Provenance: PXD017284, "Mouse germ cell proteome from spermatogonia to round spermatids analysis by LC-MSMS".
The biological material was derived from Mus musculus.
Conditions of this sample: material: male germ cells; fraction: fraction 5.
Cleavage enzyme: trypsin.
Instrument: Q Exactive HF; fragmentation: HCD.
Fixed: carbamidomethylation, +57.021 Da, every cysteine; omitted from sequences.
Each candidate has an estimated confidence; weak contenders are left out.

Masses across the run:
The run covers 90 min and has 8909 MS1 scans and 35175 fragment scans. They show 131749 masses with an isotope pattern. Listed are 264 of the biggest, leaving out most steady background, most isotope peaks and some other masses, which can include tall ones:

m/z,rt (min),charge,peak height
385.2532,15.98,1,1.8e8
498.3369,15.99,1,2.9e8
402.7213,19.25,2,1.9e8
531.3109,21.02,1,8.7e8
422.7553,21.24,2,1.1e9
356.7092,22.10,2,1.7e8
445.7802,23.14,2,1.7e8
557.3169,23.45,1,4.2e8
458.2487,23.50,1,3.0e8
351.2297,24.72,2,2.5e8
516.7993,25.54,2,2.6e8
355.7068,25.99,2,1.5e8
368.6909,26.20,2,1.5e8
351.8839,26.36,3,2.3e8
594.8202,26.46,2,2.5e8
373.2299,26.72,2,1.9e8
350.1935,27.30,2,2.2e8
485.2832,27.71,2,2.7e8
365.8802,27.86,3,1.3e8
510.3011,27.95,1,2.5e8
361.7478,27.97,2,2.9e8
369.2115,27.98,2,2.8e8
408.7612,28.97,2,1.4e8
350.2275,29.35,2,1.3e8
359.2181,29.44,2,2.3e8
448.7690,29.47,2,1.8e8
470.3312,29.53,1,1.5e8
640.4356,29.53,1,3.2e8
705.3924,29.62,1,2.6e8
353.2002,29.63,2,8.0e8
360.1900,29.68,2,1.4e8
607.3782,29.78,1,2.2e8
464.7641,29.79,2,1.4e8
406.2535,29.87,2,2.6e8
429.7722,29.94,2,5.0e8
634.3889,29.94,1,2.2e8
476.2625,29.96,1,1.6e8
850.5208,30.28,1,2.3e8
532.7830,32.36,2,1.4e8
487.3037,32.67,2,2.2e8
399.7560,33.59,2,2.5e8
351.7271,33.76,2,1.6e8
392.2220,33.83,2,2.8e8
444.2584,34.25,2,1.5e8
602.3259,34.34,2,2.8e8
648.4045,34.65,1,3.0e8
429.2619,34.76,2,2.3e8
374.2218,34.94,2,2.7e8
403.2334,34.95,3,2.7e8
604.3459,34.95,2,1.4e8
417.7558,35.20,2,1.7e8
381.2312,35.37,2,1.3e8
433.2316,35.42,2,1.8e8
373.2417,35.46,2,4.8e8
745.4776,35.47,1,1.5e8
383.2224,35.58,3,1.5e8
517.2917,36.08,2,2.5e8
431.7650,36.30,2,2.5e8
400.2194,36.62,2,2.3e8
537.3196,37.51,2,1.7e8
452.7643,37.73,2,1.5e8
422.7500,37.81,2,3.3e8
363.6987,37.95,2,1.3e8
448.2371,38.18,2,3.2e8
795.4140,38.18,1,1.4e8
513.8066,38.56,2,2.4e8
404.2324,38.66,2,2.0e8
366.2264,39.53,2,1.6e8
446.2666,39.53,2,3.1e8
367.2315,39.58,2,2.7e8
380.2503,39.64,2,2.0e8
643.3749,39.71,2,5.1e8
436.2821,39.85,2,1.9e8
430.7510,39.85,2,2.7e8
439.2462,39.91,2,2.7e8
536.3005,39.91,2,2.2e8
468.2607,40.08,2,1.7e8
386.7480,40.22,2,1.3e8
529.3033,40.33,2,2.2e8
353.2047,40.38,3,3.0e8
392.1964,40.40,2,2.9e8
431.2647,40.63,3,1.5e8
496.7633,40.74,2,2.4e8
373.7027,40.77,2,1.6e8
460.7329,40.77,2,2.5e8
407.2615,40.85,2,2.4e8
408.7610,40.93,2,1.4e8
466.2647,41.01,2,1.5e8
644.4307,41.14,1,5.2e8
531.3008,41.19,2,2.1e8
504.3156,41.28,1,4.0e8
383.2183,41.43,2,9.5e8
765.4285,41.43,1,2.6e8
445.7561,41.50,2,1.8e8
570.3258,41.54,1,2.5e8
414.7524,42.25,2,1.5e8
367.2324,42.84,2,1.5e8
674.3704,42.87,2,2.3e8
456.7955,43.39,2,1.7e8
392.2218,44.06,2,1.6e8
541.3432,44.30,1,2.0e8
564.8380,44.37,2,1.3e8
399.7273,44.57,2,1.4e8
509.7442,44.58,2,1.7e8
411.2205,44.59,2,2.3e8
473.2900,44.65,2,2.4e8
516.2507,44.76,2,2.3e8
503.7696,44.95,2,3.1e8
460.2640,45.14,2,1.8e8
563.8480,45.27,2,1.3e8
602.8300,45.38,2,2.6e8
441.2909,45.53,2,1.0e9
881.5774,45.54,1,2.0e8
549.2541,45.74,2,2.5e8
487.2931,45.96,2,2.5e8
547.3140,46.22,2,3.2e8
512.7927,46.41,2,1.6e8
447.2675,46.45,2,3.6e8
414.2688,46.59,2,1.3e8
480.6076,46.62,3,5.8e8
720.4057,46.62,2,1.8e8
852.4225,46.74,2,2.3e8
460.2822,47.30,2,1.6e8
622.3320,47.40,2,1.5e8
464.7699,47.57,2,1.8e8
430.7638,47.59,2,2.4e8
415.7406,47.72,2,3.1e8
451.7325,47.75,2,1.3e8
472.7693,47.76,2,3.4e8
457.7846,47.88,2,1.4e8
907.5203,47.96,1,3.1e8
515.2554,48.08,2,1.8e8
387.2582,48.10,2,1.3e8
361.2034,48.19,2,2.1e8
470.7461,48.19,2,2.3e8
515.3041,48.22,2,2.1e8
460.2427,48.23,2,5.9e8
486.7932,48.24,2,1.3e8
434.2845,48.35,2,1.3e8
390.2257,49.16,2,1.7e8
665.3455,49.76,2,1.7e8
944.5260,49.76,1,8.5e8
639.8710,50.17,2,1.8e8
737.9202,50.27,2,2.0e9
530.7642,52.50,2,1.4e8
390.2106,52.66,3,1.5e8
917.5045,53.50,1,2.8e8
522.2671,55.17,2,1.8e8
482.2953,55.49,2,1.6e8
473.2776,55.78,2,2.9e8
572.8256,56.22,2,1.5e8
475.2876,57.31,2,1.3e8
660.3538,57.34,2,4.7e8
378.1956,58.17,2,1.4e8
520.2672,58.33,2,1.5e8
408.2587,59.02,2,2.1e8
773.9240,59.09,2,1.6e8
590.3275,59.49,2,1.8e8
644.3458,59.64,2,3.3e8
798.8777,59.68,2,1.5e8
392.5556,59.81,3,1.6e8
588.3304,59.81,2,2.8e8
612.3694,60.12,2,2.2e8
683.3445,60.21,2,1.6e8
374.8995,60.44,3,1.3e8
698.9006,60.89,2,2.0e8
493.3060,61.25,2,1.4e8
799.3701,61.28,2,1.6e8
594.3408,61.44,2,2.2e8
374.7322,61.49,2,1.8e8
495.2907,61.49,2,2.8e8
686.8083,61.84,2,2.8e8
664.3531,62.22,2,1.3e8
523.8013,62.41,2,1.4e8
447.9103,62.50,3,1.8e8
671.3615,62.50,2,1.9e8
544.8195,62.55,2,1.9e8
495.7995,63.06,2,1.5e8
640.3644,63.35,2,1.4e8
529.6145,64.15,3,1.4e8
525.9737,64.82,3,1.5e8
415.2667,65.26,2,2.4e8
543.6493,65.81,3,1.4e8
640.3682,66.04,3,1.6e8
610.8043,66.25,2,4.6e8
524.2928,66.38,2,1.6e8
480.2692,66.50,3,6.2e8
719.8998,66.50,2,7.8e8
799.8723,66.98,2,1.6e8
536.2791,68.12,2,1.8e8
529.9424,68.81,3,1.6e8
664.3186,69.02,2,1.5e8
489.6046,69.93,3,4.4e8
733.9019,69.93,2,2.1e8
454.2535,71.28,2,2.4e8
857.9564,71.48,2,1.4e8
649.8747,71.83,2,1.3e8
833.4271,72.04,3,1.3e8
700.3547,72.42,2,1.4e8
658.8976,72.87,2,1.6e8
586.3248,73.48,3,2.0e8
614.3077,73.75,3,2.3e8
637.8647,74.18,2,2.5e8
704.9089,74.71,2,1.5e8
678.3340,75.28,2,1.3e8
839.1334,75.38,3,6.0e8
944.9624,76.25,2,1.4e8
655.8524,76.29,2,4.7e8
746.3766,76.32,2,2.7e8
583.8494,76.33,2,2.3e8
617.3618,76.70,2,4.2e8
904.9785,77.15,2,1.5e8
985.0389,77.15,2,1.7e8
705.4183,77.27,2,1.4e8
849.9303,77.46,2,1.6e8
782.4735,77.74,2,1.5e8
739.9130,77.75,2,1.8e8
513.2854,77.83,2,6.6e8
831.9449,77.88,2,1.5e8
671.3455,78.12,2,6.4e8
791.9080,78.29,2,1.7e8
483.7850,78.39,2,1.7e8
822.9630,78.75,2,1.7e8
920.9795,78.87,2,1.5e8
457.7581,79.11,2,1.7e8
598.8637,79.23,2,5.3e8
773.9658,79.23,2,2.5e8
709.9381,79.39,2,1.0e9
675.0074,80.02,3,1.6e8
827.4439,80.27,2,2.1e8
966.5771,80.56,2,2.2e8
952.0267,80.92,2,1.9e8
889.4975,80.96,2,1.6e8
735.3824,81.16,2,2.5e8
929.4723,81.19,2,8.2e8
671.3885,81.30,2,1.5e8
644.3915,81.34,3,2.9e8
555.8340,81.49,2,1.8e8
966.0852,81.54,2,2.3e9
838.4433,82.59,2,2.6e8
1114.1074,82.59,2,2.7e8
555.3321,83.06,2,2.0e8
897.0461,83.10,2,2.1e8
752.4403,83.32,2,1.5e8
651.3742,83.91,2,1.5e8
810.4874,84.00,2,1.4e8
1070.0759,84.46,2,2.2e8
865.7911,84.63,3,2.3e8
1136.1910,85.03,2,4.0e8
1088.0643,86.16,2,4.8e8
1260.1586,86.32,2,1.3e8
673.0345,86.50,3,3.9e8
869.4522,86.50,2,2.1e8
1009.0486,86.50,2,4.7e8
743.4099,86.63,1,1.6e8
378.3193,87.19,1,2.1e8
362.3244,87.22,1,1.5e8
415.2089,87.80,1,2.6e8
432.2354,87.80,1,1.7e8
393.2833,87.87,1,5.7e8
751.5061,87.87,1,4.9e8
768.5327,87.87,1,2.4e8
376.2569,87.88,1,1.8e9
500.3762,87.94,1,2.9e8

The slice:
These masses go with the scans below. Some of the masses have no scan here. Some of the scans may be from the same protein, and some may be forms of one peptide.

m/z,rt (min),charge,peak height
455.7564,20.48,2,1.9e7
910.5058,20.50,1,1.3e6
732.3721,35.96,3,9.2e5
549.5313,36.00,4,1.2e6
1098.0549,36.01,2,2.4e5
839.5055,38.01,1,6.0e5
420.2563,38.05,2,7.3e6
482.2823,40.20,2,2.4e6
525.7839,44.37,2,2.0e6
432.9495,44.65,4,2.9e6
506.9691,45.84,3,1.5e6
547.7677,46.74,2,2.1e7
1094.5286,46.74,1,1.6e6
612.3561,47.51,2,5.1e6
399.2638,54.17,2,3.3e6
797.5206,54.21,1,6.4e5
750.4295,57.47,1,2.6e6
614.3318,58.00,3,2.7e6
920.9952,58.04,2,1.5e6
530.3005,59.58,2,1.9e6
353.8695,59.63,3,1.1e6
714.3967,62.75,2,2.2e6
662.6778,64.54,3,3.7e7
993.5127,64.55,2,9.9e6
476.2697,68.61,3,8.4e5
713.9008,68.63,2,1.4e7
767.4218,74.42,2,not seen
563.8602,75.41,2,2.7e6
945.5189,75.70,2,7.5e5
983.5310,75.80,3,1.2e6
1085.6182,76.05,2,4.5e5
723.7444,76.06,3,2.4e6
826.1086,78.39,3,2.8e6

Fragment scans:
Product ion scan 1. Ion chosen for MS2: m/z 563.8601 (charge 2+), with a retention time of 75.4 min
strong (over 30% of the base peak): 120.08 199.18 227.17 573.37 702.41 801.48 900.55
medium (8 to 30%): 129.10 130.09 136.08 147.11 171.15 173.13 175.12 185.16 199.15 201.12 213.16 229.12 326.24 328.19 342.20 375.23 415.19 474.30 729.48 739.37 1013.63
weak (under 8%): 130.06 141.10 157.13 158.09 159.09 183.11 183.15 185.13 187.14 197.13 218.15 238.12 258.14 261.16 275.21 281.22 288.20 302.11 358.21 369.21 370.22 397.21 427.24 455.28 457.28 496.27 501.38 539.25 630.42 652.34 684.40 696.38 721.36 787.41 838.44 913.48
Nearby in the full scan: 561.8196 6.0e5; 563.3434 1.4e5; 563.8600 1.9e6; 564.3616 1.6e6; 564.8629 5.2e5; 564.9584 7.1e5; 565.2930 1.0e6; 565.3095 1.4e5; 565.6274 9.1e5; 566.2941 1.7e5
Assignment: LLVVEVVSLR
Est. probability: 99%
Source protein: Testis-expressed protein 19.2 (Tex19.2, Q9D5S1)
Peak assignments:
mz,ion
175.12,y(1)
288.20,y(2)
375.23,y(3)
474.30,y(4)
573.37,y(5)
702.41,y(6)
801.48,y(7)
900.55,y(8)
1013.63,y(9)
227.17,b(2)
326.24,b(3)
158.09,y(1)-NH3
358.21,y(3)-NH3
457.28,y(4)-NH3
684.40,y(6)-H2O
199.18,a(2)
173.13,SL-CO internal
183.11,SL-H2O internal
185.16,LV-CO internal
201.12,SL internal
213.16,LV internal
229.12,VE internal
328.19,VVE internal

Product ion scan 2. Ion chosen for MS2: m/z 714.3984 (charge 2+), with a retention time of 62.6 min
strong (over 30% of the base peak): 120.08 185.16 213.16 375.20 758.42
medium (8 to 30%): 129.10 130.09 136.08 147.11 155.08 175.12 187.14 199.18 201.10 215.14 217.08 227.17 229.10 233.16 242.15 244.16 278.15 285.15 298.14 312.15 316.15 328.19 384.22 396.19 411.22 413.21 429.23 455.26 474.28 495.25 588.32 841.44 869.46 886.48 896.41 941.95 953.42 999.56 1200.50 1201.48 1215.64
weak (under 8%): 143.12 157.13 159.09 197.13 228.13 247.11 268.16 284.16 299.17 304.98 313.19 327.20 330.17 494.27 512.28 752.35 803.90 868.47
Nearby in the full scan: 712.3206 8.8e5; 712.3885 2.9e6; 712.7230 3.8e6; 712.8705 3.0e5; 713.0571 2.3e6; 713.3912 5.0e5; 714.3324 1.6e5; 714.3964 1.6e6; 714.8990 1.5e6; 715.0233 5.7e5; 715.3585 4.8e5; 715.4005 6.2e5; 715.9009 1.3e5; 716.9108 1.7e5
Assignment: IVDTIQGLNVPMK
Est. probability: 99%
Source protein: Nuclear pore complex protein Nup214 (Nup214, Q80U93)
Peak assignments:
mz,ion
147.11,y(1)
278.15,y(2)
375.20,y(3)
474.28,y(4)
588.32,y(5)
758.42,y(7)
886.48,y(8)
999.56,y(9)
1215.64,y(11)
213.16,b(2)
328.19,b(3)
429.23,b(4)
129.10,y(1)-H2O
130.09,y(1)-NH3
869.46,y(8)-NH3
411.22,b(4)-H2O
185.16,a(2)
187.14,TI-CO internal
197.13,VP internal
201.10,PM-CO internal
215.14,TI internal
217.08,DT internal
228.13,LN internal
229.10,PM internal
242.15,IQ internal
285.15,GLN internal
298.14,VDT-H2O internal
299.17,IQG internal
312.15,DTI-H2O internal
316.15,VDT internal
327.20,LNV internal
330.17,DTI internal
384.22,GLNV internal
413.21,QGLN internal

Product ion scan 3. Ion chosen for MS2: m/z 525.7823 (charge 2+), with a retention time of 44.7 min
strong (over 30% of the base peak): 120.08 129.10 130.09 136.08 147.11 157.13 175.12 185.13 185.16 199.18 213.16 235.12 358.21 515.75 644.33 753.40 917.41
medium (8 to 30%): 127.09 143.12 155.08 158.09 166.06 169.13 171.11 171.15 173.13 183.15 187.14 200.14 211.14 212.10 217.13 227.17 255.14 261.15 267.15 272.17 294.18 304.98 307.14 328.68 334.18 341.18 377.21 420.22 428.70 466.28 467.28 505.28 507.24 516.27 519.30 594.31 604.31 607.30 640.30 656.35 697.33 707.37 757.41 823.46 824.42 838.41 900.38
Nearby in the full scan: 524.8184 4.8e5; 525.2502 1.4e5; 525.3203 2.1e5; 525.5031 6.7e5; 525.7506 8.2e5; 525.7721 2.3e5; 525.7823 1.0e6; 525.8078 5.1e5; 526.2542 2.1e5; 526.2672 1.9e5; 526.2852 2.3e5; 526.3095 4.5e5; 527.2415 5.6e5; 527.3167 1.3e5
Assignment: VLMTTFPNK
Est. probability: 99%
Source protein: NSFL1 cofactor p47 (Nsfl1c, Q9CZ44)
Peak assignments:
mz,ion
147.11,y(1)
261.15,y(2)
358.21,y(3)
707.37,y(6)
838.41,y(7)
213.16,b(2)
129.10,y(1)-H2O
130.09,y(1)-NH3
341.18,y(3)-NH3
185.16,a(2)
120.08,immonium F

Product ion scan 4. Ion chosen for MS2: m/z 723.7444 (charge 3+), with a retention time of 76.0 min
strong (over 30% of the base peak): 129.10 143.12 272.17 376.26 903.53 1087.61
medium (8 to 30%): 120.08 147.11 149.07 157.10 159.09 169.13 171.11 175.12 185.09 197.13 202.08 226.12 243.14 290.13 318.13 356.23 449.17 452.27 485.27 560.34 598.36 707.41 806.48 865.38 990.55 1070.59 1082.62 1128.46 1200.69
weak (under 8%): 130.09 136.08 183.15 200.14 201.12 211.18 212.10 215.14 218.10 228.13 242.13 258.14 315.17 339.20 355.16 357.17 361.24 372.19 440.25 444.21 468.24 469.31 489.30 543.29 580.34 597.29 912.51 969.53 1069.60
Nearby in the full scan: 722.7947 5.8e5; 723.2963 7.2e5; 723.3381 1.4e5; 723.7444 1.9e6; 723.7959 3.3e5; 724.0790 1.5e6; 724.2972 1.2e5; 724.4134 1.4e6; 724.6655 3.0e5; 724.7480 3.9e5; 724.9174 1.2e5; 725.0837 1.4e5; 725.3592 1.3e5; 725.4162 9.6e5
Assignment: GISNLELNKLPSPVFAQTLK
Est. probability: 99%
Source protein: M-phase phosphoprotein 8 (Mphosph8, Q3TYA6)
Peak assignments:
mz,ion
147.11,y(1)
361.24,y(3)
489.30,y(4)
560.34,y(5)
707.41,y(6)
903.53,y(8)
452.27,y(8)++
990.55,y(9)
1087.61,y(10)
1200.69,y(11)
171.11,b(2)
258.14,b(3)
372.19,b(4)
485.27,b(5)
969.53,b(9)
1082.62,b(10)
129.10,y(1)-H2O
130.09,y(1)-NH3
1069.60,y(10)-H2O
1070.59,y(10)-NH3
355.16,b(4)-NH3
468.24,b(5)-NH3
597.29,b(6)-NH3
143.12,a(2)
157.10,PS-CO internal
169.13,PV-CO internal
185.09,PS internal
197.13,PV internal
200.14,NL-CO internal
201.12,IS internal
202.08,SN internal
215.14,TL internal
228.13,NL internal
315.17,ISN internal
356.23,LNK internal
357.17,NLE internal
444.21,SNLE internal
469.31,LNKL internal
543.29,PVFAQ internal
120.08,immonium F

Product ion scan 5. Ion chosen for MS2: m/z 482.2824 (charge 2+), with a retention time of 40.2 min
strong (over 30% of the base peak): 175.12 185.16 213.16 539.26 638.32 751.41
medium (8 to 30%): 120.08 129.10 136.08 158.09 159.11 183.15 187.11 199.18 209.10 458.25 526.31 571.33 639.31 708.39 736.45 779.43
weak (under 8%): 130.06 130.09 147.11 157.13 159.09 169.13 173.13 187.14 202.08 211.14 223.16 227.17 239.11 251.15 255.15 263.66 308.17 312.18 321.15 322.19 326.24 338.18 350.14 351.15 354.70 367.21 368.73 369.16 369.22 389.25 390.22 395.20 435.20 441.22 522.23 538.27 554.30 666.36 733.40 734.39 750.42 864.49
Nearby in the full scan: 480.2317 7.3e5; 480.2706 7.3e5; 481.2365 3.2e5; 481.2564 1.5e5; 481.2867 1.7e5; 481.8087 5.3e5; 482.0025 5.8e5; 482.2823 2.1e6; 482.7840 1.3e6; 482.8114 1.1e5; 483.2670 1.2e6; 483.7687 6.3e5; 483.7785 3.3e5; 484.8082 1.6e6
Assignment: VILVSNYR
Est. probability: 99%
Source protein: DNA repair and recombination protein RAD54B (Rad54b, Q6PFE3)
Peak assignments:
mz,ion
175.12,y(1)
338.18,y(2)
539.26,y(4)
638.32,y(5)
751.41,y(6)
864.49,y(7)
213.16,b(2)
326.24,b(3)
158.09,y(1)-NH3
321.15,y(2)-NH3
435.20,y(3)-NH3
522.23,y(4)-NH3
733.40,y(6)-H2O
185.16,a(2)
199.18,IL-CO internal
202.08,SN internal
227.17,IL internal
136.08,immonium Y
Probable second peptide in the scan: SVAHLPWR, 2+, precursor 483.27. Ions: b(2) 187.11, b(4) 395.20, y(3) 458.25, y(4) 571.33, y(5) 708.39, y(6) 779.43

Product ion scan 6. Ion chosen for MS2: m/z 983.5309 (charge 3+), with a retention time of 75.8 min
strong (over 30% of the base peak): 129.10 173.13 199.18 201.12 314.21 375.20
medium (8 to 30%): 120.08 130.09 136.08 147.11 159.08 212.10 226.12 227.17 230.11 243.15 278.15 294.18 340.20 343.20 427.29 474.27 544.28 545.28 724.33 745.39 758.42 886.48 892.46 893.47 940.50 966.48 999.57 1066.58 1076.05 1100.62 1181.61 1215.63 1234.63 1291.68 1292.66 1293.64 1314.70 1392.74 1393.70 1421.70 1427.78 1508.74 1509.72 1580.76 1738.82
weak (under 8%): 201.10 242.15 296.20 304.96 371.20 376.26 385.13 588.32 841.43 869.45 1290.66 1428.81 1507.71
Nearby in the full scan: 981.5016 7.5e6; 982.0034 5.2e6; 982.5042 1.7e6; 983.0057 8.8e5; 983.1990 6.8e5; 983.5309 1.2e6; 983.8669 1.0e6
Assignment: SLLIQNKPGDDPNKIVDTIQGLNVPMK isolated at M+1
Est. probability: 99%
Source protein: Nuclear pore complex protein Nup214 (Nup214, Q80U93)
Peak assignments:
mz,ion
147.11,y(1)
278.15,y(2)
375.20,y(3)
474.27,y(4)
588.32,y(5)
758.42,y(7)
886.48,y(8)
999.57,y(9)
1100.62,y(10)
1215.63,y(11)
1314.70,y(12)
1427.78,y(13)
1076.05,y(20)++
201.12,b(2)
314.21,b(3)
427.29,b(4)
1066.58,b(10)
1181.61,b(11)
129.10,y(1)-H2O
130.09,y(1)-NH3
371.20,y(7)-NH3++
869.45,y(8)-NH3
296.20,b(3)-H2O
1392.74,b(26)-NH3++
173.13,a(2)
199.18,LL-CO internal
212.10,PN internal
227.17,LL internal
242.15,IQ internal
243.15,NK internal
340.20,NKP internal
343.20,TIQ internal
385.13,PGDD internal

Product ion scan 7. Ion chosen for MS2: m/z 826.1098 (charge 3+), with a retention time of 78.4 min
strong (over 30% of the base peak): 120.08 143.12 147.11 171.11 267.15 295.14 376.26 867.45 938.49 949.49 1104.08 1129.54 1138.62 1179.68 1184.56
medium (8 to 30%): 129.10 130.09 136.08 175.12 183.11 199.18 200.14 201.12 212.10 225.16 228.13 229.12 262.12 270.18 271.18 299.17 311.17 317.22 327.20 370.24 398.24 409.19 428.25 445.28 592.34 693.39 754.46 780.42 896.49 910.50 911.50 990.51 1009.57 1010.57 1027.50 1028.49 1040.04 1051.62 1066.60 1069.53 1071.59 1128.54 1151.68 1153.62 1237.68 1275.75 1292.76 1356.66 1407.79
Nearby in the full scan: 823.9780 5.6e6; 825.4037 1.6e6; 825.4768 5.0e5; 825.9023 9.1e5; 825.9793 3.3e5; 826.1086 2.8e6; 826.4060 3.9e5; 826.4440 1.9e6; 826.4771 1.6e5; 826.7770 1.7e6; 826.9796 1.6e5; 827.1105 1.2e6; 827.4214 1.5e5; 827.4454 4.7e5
Assignment: GLVGAVTRPTGGIIDMASSTFQGIK
Est. probability: 99%
Source protein: Intermembrane lipid transfer protein VPS13A (Vps13a, Q5H8C4)
Peak assignments:
mz,ion
147.11,y(1)
317.22,y(3)
445.28,y(4)
592.34,y(5)
693.39,y(6)
780.42,y(7)
867.45,y(8)
938.49,y(9)
1069.53,y(10)
1184.56,y(11)
990.51,y(19)++
1040.04,y(20)++
1104.08,y(22)++
1153.62,y(23)++
171.11,b(2)
270.18,b(3)
327.20,b(4)
398.24,b(5)
754.46,b(8)
1009.57,b(11)
1066.60,b(12)
1179.68,b(13)
1292.76,b(14)
1407.79,b(15)
129.10,y(1)-H2O
130.09,y(1)-NH3
428.25,y(4)-NH3
1275.75,b(14)-NH3
143.12,a(2)
370.24,a(5)
1151.68,a(13)
183.11,VT-H2O internal
201.12,VT internal
228.13,VGA internal
229.12,ID internal
299.17,QGI internal
120.08,immonium F

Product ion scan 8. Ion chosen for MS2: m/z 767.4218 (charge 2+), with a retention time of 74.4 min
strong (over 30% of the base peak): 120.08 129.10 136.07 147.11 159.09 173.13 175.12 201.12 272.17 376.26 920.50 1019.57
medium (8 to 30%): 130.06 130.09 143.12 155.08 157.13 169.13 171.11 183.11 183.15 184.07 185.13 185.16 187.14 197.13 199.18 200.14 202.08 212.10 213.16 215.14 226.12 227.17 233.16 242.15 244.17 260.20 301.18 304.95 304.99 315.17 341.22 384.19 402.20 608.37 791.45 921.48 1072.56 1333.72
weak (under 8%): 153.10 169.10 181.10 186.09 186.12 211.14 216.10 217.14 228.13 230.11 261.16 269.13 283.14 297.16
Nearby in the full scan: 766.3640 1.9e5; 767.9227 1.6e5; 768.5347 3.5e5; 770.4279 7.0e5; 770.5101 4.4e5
Assignment: TVNSIVEFFRPPK
Est. probability: 99%
Source protein: Intermembrane lipid transfer protein VPS13A (Vps13a, Q5H8C4)
Peak assignments:
mz,ion
147.11,y(1)
244.17,y(2)
341.22,y(3)
791.45,y(6)
920.50,y(7)
1019.57,y(8)
1333.72,y(11)
201.12,b(2)
315.17,b(3)
402.20,b(4)
129.10,y(1)-H2O
130.09,y(1)-NH3
183.11,b(2)-H2O
297.16,b(3)-H2O
384.19,b(4)-H2O
173.13,a(2)
120.08,immonium F

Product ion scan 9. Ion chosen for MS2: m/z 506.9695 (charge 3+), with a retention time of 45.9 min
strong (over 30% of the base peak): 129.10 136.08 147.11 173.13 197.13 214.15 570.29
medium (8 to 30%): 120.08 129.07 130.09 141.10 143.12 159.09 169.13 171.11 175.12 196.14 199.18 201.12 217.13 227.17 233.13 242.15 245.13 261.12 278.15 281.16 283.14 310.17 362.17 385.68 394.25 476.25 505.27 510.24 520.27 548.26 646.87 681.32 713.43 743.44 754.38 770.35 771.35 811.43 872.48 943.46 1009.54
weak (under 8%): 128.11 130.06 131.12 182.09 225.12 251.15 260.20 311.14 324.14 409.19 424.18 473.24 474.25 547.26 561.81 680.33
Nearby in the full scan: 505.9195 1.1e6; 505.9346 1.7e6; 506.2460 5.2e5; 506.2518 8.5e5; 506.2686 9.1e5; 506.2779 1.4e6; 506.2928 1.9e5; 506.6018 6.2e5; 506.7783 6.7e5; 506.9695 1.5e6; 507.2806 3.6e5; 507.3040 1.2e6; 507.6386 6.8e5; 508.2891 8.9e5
Assignment: LLAVIHELRPTEK
Est. probability: 99%
Source protein: DNA repair and recombination protein RAD54B (Rad54b, Q6PFE3)
Peak assignments:
mz,ion
147.11,y(1)
474.25,y(4)
743.44,y(6)
872.48,y(7)
1009.54,y(8)
505.27,y(8)++
561.81,y(9)++
646.87,y(11)++
227.17,b(2)
129.10,y(1)-H2O
130.09,y(1)-NH3
130.06,y(2)-NH3++
199.18,a(2)

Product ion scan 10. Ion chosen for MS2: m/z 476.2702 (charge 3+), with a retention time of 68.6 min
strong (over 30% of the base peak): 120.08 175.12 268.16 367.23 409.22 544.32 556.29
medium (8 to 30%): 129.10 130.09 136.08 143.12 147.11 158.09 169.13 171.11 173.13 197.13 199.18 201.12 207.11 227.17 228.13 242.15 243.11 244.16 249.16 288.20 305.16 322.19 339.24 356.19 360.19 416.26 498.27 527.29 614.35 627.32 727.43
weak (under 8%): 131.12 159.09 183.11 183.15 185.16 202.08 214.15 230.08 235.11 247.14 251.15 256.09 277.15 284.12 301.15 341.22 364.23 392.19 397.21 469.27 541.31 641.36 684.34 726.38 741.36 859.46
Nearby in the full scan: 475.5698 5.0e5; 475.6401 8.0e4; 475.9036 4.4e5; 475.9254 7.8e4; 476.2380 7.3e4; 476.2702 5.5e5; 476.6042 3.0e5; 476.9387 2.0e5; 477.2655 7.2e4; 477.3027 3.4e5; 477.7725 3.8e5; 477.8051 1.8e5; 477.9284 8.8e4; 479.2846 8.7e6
Assignment: LNQLVDSLQQLR
Est. probability: 99%
Source protein: Nuclear pore complex protein Nup214 (Nup214, Q80U93)
Peak assignments:
mz,ion
175.12,y(1)
288.20,y(2)
416.26,y(3)
544.32,y(4)
859.46,y(7)
228.13,b(2)
356.19,b(3)
469.27,b(4)
158.09,y(1)-NH3
527.29,y(4)-NH3

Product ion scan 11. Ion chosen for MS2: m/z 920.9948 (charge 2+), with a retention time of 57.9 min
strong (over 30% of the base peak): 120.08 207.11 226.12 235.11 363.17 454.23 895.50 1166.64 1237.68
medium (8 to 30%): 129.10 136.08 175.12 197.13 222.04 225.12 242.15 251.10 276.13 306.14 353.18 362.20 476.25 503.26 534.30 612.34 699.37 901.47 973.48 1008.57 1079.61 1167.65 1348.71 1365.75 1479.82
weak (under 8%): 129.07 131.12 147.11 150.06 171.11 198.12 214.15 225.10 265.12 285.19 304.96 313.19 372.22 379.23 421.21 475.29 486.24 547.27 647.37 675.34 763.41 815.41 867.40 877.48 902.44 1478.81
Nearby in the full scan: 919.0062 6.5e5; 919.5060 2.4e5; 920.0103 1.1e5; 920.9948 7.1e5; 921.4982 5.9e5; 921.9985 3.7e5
Assignment: SFQIQASALPVSHISQK
Est. probability: 99%
Source protein: Intermembrane lipid transfer protein VPS13A (Vps13a, Q5H8C4)
Peak assignments:
mz,ion
147.11,y(1)
362.20,y(3)
475.29,y(4)
612.34,y(5)
699.37,y(6)
895.50,y(8)
1008.57,y(9)
1079.61,y(10)
1166.64,y(11)
1237.68,y(12)
1365.75,y(13)
1478.81,y(14)
877.48,y(16)++
235.11,b(2)
363.17,b(3)
476.25,b(4)
675.34,b(6)
129.10,y(1)-H2O
815.41,b(8)-H2O
1348.71,b(13)-H2O
207.11,a(2)
197.13,PV internal
214.15,QI-CO internal
225.10,SH internal
242.15,QI internal
276.13,FQ internal
421.21,PVSH internal
534.30,PVSHI internal
120.08,immonium F

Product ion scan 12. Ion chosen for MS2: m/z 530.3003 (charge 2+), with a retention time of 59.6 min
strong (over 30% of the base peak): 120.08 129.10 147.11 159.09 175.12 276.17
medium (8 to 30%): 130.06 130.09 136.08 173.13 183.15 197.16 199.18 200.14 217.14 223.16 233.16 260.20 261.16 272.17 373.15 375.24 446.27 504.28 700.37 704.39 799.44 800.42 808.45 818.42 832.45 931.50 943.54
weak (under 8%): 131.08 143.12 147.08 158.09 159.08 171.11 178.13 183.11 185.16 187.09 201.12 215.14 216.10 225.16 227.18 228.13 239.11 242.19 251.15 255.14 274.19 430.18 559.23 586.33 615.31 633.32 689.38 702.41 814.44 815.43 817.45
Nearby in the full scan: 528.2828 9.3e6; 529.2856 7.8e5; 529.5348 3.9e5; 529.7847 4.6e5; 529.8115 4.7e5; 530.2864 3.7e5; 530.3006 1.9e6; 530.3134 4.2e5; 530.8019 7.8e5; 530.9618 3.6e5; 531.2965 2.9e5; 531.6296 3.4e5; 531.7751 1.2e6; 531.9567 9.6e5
Assignment: KLEGWWLK
Est. probability: 99%
Source protein: ATP-binding cassette sub-family A member 2 (Abca2, P41234)
Peak assignments:
mz,ion
147.11,y(1)
260.20,y(2)
446.27,y(3)
689.38,y(5)
818.42,y(6)
931.50,y(7)
242.19,b(2)
129.10,y(1)-H2O
130.09,y(1)-NH3
225.16,b(2)-NH3
159.09,immonium W

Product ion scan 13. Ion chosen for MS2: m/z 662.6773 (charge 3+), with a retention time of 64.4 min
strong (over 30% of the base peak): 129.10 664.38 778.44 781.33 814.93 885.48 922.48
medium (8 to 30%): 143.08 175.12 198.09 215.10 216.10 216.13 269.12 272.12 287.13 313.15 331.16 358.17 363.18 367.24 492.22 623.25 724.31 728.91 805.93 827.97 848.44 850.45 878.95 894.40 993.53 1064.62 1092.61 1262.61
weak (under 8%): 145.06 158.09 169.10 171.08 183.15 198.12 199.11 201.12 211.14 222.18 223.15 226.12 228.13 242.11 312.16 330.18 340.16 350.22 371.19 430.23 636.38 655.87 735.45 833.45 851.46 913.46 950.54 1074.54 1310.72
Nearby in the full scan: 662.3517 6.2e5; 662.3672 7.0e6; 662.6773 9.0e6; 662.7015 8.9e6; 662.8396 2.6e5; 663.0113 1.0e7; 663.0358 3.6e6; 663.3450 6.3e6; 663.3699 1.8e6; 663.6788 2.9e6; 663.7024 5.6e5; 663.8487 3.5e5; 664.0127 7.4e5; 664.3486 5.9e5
Assignment: AASGAPLRPATVLGTMEMGR
Est. probability: 99%
Source protein: Aflatoxin B1 aldehyde reductase member 2 (Akr7a2, Q8CG76)
Peak assignments:
mz,ion
175.12,y(1)
363.18,y(3)
492.22,y(4)
623.25,y(5)
724.31,y(6)
781.33,y(7)
894.40,y(8)
1262.61,y(12)
814.93,y(15)++
850.45,y(16)++
878.95,y(17)++
922.48,y(18)++
143.08,b(2)
287.13,b(4)
358.17,b(5)
993.53,b(11)
1092.61,b(12)
158.09,y(1)-NH3
805.93,y(15)-H2O++
913.46,y(18)-H2O++
269.12,b(4)-H2O
340.16,b(5)-H2O
330.18,a(5)
1064.62,a(12)
145.06,SG internal
169.10,AP internal
183.15,PL-CO internal
198.09,ASG-H2O internal
201.12,TV internal
211.14,PL internal
216.10,ASG internal
226.12,GAP internal
313.15,SGAP internal
367.24,PLR internal
636.38,PLRPAT internal

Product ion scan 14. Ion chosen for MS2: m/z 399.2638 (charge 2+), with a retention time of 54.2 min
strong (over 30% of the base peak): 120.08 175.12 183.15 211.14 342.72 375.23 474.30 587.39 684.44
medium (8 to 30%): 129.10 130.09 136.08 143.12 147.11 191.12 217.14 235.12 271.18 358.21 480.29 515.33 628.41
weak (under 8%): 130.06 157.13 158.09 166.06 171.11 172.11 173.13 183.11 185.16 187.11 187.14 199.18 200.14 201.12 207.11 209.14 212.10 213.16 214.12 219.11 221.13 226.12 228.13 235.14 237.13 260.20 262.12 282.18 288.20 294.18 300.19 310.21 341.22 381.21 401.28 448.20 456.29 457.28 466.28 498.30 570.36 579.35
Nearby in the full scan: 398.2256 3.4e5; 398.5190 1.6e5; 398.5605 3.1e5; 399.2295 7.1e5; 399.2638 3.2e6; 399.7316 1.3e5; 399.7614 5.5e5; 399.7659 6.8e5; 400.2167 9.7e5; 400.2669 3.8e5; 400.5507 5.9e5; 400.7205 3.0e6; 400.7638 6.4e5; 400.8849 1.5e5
Assignment: LPLVSLR
Est. probability: 99%
Source protein: Intermembrane lipid transfer protein VPS13A (Vps13a, Q5H8C4)
Peak assignments:
mz,ion
175.12,y(1)
288.20,y(2)
375.23,y(3)
474.30,y(4)
587.39,y(5)
684.44,y(6)
342.72,y(6)++
211.14,b(2)
158.09,y(1)-NH3
271.18,y(2)-NH3
358.21,y(3)-NH3
456.29,y(4)-H2O
457.28,y(4)-NH3
570.36,y(5)-NH3
183.15,a(2)
173.13,SL-CO internal
183.11,SL-H2O internal
185.16,LV-CO internal
187.11,VS internal
201.12,SL internal
213.16,LV internal
282.18,LVS-H2O internal
300.19,LVS internal
310.21,PLV internal

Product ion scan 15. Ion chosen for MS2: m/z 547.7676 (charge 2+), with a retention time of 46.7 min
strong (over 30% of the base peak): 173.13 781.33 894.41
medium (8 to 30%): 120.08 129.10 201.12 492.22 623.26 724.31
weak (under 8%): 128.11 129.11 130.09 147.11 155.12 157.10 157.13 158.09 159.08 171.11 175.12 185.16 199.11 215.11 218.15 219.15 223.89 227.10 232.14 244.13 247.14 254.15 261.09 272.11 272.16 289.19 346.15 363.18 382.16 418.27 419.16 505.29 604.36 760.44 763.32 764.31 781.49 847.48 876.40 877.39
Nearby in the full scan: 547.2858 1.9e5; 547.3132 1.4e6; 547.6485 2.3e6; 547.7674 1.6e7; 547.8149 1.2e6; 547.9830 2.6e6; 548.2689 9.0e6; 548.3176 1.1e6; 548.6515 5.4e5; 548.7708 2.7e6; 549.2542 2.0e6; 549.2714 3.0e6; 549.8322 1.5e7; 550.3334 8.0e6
Relative to scan 13, the neutral mass is about 891.49 Da lighter. Shared peaks include that scan's y(1), y(3), y(4), y(5), y(6), y(7) and y(8). Shifted by that mass: that scan's b(12) to 201.12 (b(2) here).
Assignment: TVLGTMEMGR
Est. probability: 99%
Source protein: Aflatoxin B1 aldehyde reductase member 2 (Akr7a2, Q8CG76)
Peak assignments:
mz,ion
175.12,y(1)
232.14,y(2)
363.18,y(3)
492.22,y(4)
623.26,y(5)
724.31,y(6)
781.33,y(7)
894.41,y(8)
201.12,b(2)
158.09,y(1)-NH3
215.11,y(2)-NH3
346.15,y(3)-NH3
763.32,y(7)-H2O
382.16,y(7)-H2O++
876.40,y(8)-H2O
877.39,y(8)-NH3
173.13,a(2)
159.08,GT internal
171.11,LG internal
254.15,LGT-H2O internal
261.09,ME internal
272.16,LGT internal
419.16,GTME internal
129.11,immonium R

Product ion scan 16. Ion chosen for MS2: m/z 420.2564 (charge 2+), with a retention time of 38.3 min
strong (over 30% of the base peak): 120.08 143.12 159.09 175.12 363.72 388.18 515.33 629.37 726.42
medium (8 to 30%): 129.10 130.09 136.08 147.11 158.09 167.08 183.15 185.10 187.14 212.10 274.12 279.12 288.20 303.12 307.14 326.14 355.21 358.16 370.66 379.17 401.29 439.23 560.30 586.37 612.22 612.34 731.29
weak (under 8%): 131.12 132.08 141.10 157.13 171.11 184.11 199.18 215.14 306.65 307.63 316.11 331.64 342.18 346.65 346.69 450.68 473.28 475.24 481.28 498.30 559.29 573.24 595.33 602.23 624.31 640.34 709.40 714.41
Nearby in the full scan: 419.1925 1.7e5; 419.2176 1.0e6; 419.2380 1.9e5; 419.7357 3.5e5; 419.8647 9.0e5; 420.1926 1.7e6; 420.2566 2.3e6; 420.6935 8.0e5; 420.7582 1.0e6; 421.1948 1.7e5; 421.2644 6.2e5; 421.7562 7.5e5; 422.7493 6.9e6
Assignment: IPNNLLR
Est. probability: 99%
Source protein: M-phase phosphoprotein 8 (Mphosph8, Q3TYA6)
Peak assignments:
mz,ion
175.12,y(1)
288.20,y(2)
401.29,y(3)
515.33,y(4)
629.37,y(5)
726.42,y(6)
363.72,y(6)++
439.23,b(4)
158.09,y(1)-NH3
498.30,y(4)-NH3
612.34,y(5)-NH3
709.40,y(6)-NH3
355.21,y(6)-NH3++
183.15,a(2)
184.11,PN-CO internal
212.10,PN internal
326.14,PNN internal
342.18,NNL internal

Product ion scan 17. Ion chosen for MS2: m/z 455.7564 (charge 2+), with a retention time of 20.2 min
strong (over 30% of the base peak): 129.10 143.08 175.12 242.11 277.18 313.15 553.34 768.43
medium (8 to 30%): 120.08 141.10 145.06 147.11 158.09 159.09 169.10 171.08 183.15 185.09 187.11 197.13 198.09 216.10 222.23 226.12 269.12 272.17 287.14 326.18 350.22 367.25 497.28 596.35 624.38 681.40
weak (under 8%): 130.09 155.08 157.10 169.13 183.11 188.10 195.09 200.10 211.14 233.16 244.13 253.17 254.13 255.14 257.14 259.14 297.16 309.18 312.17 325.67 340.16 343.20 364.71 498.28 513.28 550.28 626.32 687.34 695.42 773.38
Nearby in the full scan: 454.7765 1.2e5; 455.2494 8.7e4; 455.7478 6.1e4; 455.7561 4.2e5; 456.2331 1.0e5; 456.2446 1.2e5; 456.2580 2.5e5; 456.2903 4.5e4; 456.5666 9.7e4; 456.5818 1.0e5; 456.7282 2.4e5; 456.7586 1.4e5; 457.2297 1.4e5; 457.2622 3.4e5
Compared with scan 13, the neutral mass is about 1075.51 Da lighter. Recurring here: that scan's b(2) and b(4). Moved by the same mass, divided by the ion's charge: scan 13's y(15)++ to 277.18 (y(5)++ here).
Assignment: AASGAPLRPA
Est. probability: 99%
Source protein: Aflatoxin B1 aldehyde reductase member 2 (Akr7a2, Q8CG76)
Peak assignments:
mz,ion
187.11,y(2)
343.20,y(3)
553.34,y(5)
277.18,y(5)++
624.38,y(6)
681.40,y(7)
768.43,y(8)
143.08,b(2)
287.14,b(4)
169.10,y(2)-H2O
326.18,y(3)-NH3
269.12,b(4)-H2O
340.16,b(5)-H2O
259.14,a(4)
198.09,ASG-H2O internal
216.10,ASG internal
226.12,GAP internal
313.15,SGAP internal
367.25,PLR internal

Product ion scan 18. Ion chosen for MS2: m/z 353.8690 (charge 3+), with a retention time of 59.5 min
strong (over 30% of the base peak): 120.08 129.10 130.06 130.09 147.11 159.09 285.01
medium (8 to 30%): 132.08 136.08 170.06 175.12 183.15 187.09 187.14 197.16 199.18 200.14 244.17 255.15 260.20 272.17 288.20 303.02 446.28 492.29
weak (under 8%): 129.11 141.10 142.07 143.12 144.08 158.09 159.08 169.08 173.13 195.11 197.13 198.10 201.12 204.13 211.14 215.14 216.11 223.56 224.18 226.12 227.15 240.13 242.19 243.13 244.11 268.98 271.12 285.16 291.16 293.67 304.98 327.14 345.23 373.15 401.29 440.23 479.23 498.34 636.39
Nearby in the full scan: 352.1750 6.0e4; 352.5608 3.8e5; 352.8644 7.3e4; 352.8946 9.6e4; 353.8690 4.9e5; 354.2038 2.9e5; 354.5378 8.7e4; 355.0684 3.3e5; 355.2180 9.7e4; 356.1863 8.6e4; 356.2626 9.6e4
The same neutral mass as scan 12, in a different charge state and at about the same time. Recurring here: that scan's b(2), y(1), y(2) and y(3).
Assignment: KLEGWWLK
Est. probability: 90%
Source protein: ATP-binding cassette sub-family A member 2 (Abca2, P41234)
Peak assignments:
mz,ion
147.11,y(1)
260.20,y(2)
446.28,y(3)
242.19,b(2)
129.10,y(1)-H2O
130.09,y(1)-NH3
224.18,b(2)-H2O
159.09,immonium W

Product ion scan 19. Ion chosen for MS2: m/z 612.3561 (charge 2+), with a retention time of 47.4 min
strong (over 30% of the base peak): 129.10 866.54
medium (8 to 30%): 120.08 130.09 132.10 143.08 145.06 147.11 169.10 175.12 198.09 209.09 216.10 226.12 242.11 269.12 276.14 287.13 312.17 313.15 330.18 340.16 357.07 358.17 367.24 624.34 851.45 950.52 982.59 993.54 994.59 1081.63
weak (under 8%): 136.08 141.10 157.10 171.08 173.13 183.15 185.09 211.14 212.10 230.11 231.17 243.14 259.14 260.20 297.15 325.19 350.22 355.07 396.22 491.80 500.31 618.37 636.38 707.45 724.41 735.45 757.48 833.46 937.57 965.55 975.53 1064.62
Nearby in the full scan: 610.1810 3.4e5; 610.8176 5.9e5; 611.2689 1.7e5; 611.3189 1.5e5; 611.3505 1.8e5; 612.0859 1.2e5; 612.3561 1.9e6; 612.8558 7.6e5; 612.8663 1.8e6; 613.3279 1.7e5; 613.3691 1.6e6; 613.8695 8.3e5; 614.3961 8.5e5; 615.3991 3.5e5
Compared with scan 17, the neutral mass is about 313.20 Da heavier. The peaks in common include that scan's b(2) and b(4). Moved by the same mass: that scan's y(2) to 500.31 (y(5) here), y(5) to 866.54 (y(8) here), y(6) to 937.57 (y(9) here), y(8) to 1081.63 (y(11) here).
Assignment: AASGAPLRPATVL
Est. probability: 99%
Source protein: Aflatoxin B1 aldehyde reductase member 2 (Akr7a2, Q8CG76)
Peak assignments:
mz,ion
132.10,y(1)
231.17,y(2)
500.31,y(5)
866.54,y(8)
937.57,y(9)
1081.63,y(11)
143.08,b(2)
230.11,b(3)
287.13,b(4)
358.17,b(5)
724.41,b(8)
993.54,b(11)
212.10,b(3)-H2O
269.12,b(4)-H2O
340.16,b(5)-H2O
975.53,b(11)-H2O
259.14,a(4)
330.18,a(5)
965.55,a(11)
198.09,ASG-H2O internal
216.10,ASG internal
226.12,GAP internal
313.15,SGAP internal
367.24,PLR internal
636.38,PLRPAT internal

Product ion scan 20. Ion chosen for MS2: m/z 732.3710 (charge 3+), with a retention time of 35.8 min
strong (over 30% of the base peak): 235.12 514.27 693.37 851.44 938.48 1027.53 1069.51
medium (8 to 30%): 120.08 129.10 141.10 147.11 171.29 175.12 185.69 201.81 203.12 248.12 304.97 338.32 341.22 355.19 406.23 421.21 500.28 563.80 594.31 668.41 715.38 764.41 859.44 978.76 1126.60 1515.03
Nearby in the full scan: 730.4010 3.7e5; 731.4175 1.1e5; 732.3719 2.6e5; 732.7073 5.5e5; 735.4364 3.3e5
Assignment: PHLIHSSSPAVMSSAVSTSATK
Est. probability: 99%
Source protein: Nuclear pore complex protein Nup214 (Nup214, Q80U93)
Peak assignments:
mz,ion
147.11,y(1)
406.23,y(4)
594.31,y(6)
693.37,y(7)
764.41,y(8)
851.44,y(9)
938.48,y(10)
1069.51,y(11)
235.12,b(2)
859.44,b(8)
1027.53,b(10)
514.27,b(10)++
1126.60,b(11)
563.80,b(11)++
129.10,y(1)-H2O
421.21,b(8)-H2O++
355.19,SPAV internal

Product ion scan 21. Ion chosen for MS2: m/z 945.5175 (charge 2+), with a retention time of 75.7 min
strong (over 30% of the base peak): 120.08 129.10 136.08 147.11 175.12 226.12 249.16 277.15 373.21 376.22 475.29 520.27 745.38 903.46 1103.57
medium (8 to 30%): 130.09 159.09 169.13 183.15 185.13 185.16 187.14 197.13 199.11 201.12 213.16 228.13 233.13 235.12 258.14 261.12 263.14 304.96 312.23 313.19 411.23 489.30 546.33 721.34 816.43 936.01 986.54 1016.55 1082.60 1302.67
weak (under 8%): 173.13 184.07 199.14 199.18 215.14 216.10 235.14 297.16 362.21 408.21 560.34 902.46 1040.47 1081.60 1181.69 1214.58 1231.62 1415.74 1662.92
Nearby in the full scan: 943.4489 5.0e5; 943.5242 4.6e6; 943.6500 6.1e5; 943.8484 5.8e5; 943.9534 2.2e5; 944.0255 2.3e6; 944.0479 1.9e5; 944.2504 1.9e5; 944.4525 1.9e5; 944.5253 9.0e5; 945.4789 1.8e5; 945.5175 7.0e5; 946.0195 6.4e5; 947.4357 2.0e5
Assignment: IYVVLAQSISAPQFPEK
Est. probability: 99%
Source protein: Phosphatidylcholine transfer protein (Pctp, P53808)
Peak assignments:
mz,ion
147.11,y(1)
373.21,y(3)
520.27,y(4)
745.38,y(6)
816.43,y(7)
903.46,y(8)
1016.55,y(9)
1103.57,y(10)
1231.62,y(11)
1302.67,y(12)
1415.74,y(13)
277.15,b(2)
376.22,b(3)
475.29,b(4)
129.10,y(1)-H2O
130.09,y(1)-NH3
258.14,y(2)-H2O
1214.58,y(11)-NH3
249.16,a(2)
173.13,SI-CO internal
185.13,LA internal
185.16,VL-CO internal
199.14,VV internal
201.12,SI internal
213.16,VL internal
216.10,QS internal
226.12,PQ internal
235.14,YV-CO internal
263.14,YV internal
297.16,APQ internal
312.23,VVL internal
313.19,LAQ internal
362.21,YVV internal
120.08,immonium F
136.08,immonium Y

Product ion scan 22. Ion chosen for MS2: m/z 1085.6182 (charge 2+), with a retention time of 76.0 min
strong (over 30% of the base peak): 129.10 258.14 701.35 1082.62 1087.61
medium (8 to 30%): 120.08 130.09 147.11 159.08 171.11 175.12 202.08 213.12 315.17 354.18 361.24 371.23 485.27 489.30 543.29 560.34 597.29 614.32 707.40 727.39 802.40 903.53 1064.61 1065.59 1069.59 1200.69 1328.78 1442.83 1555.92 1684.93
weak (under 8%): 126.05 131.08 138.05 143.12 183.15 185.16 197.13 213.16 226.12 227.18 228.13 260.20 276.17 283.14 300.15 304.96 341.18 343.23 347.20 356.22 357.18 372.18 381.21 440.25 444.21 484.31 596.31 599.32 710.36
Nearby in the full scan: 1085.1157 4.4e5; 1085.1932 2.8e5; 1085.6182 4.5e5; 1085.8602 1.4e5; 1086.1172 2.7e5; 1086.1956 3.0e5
Assignment: GISNLELNKLPSPVFAQTLK isolated at M+1
Est. probability: 99%
Source protein: M-phase phosphoprotein 8 (Mphosph8, Q3TYA6)
Peak assignments:
mz,ion
147.11,y(1)
260.20,y(2)
361.24,y(3)
489.30,y(4)
560.34,y(5)
707.40,y(6)
903.53,y(8)
1087.61,y(10)
1200.69,y(11)
1328.78,y(12)
1442.83,y(13)
1555.92,y(14)
1684.93,y(15)
171.11,b(2)
258.14,b(3)
372.18,b(4)
485.27,b(5)
614.32,b(6)
727.39,b(7)
1082.62,b(10)
129.10,y(1)-H2O
130.09,y(1)-NH3
343.23,y(3)-H2O
1069.59,y(10)-H2O
354.18,b(4)-H2O
596.31,b(6)-H2O
597.29,b(6)-NH3
710.36,b(7)-NH3
1064.61,b(10)-H2O
1065.59,b(10)-NH3
143.12,a(2)
197.13,PV internal
202.08,SN internal
228.13,NL internal
315.17,ISN internal
357.18,NLE internal
381.21,PSPV internal
599.32,PSPVFA internal
120.08,immonium F

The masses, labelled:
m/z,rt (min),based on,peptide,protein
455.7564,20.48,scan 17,AASGAPLRPA,Akr7a2
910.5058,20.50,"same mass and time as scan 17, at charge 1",AASGAPLRPA,Akr7a2
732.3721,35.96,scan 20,PHLIHSSSPAVMSSAVSTSATK,Nup214
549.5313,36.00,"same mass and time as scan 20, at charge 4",PHLIHSSSPAVMSSAVSTSATK,Nup214
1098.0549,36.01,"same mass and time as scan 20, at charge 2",PHLIHSSSPAVMSSAVSTSATK,Nup214
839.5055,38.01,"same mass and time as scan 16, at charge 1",IPNNLLR,Mphosph8
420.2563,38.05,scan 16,IPNNLLR,Mphosph8
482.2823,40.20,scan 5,VILVSNYR,Rad54b
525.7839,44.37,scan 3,VLMTTFPNK,Nsfl1c
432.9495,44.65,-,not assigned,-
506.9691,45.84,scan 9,LLAVIHELRPTEK,Rad54b
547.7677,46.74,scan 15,TVLGTMEMGR,Akr7a2
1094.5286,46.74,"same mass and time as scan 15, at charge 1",TVLGTMEMGR,Akr7a2
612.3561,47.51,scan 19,AASGAPLRPATVL,Akr7a2
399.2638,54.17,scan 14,LPLVSLR,Vps13a
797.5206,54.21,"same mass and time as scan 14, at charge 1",LPLVSLR,Vps13a
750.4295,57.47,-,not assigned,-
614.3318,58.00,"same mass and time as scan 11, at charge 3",SFQIQASALPVSHISQK,Vps13a
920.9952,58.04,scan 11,SFQIQASALPVSHISQK,Vps13a
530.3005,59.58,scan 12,KLEGWWLK,Abca2
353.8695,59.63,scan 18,KLEGWWLK,Abca2
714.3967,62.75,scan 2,IVDTIQGLNVPMK,Nup214
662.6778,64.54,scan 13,AASGAPLRPATVLGTMEMGR,Akr7a2
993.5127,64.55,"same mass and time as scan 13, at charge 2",AASGAPLRPATVLGTMEMGR,Akr7a2
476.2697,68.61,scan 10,LNQLVDSLQQLR,Nup214
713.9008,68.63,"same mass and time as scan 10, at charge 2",LNQLVDSLQQLR,Nup214
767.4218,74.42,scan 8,TVNSIVEFFRPPK,Vps13a
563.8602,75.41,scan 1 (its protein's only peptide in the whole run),LLVVEVVSLR,Tex19.2 (rests on one peptide)
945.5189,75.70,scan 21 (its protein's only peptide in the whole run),IYVVLAQSISAPQFPEK,Pctp (rests on one peptide)
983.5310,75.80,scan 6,SLLIQNKPGDDPNKIVDTIQGLNVPMK isolated at M+1,Nup214
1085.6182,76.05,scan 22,GISNLELNKLPSPVFAQTLK isolated at M+1,Mphosph8
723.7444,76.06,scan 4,GISNLELNKLPSPVFAQTLK,Mphosph8
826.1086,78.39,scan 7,GLVGAVTRPTGGIIDMASSTFQGIK,Vps13a

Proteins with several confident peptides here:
- Scans 2, 6, 10 and 20: 4 peptides of Nuclear pore complex protein Nup214 (Nup214, Q80U93). These scans cover residues 66-92, 869-880 and 1044-1065 of its 2085 residues.
- Scans 4, 16 and 22: 2 peptides of M-phase phosphoprotein 8 (Mphosph8, Q3TYA6). These scans cover residues 368-387 and 563-569 of its 858 residues.
- Scans 5 and 9: 2 peptides of DNA repair and recombination protein RAD54B (Rad54b, Q6PFE3). These scans cover residues 628-648 of its 886 residues.
- Scans 7, 8, 11 and 14: 4 peptides of Intermembrane lipid transfer protein VPS13A (Vps13a, Q5H8C4). These scans cover residues 595-607, 768-774, 805-821 and 2993-3017 of its 3166 residues.
- Scans 13, 15, 17 and 19: 4 peptides of Aflatoxin B1 aldehyde reductase member 2 (Akr7a2, Q8CG76). These scans cover residues 38-57 of its 367 residues.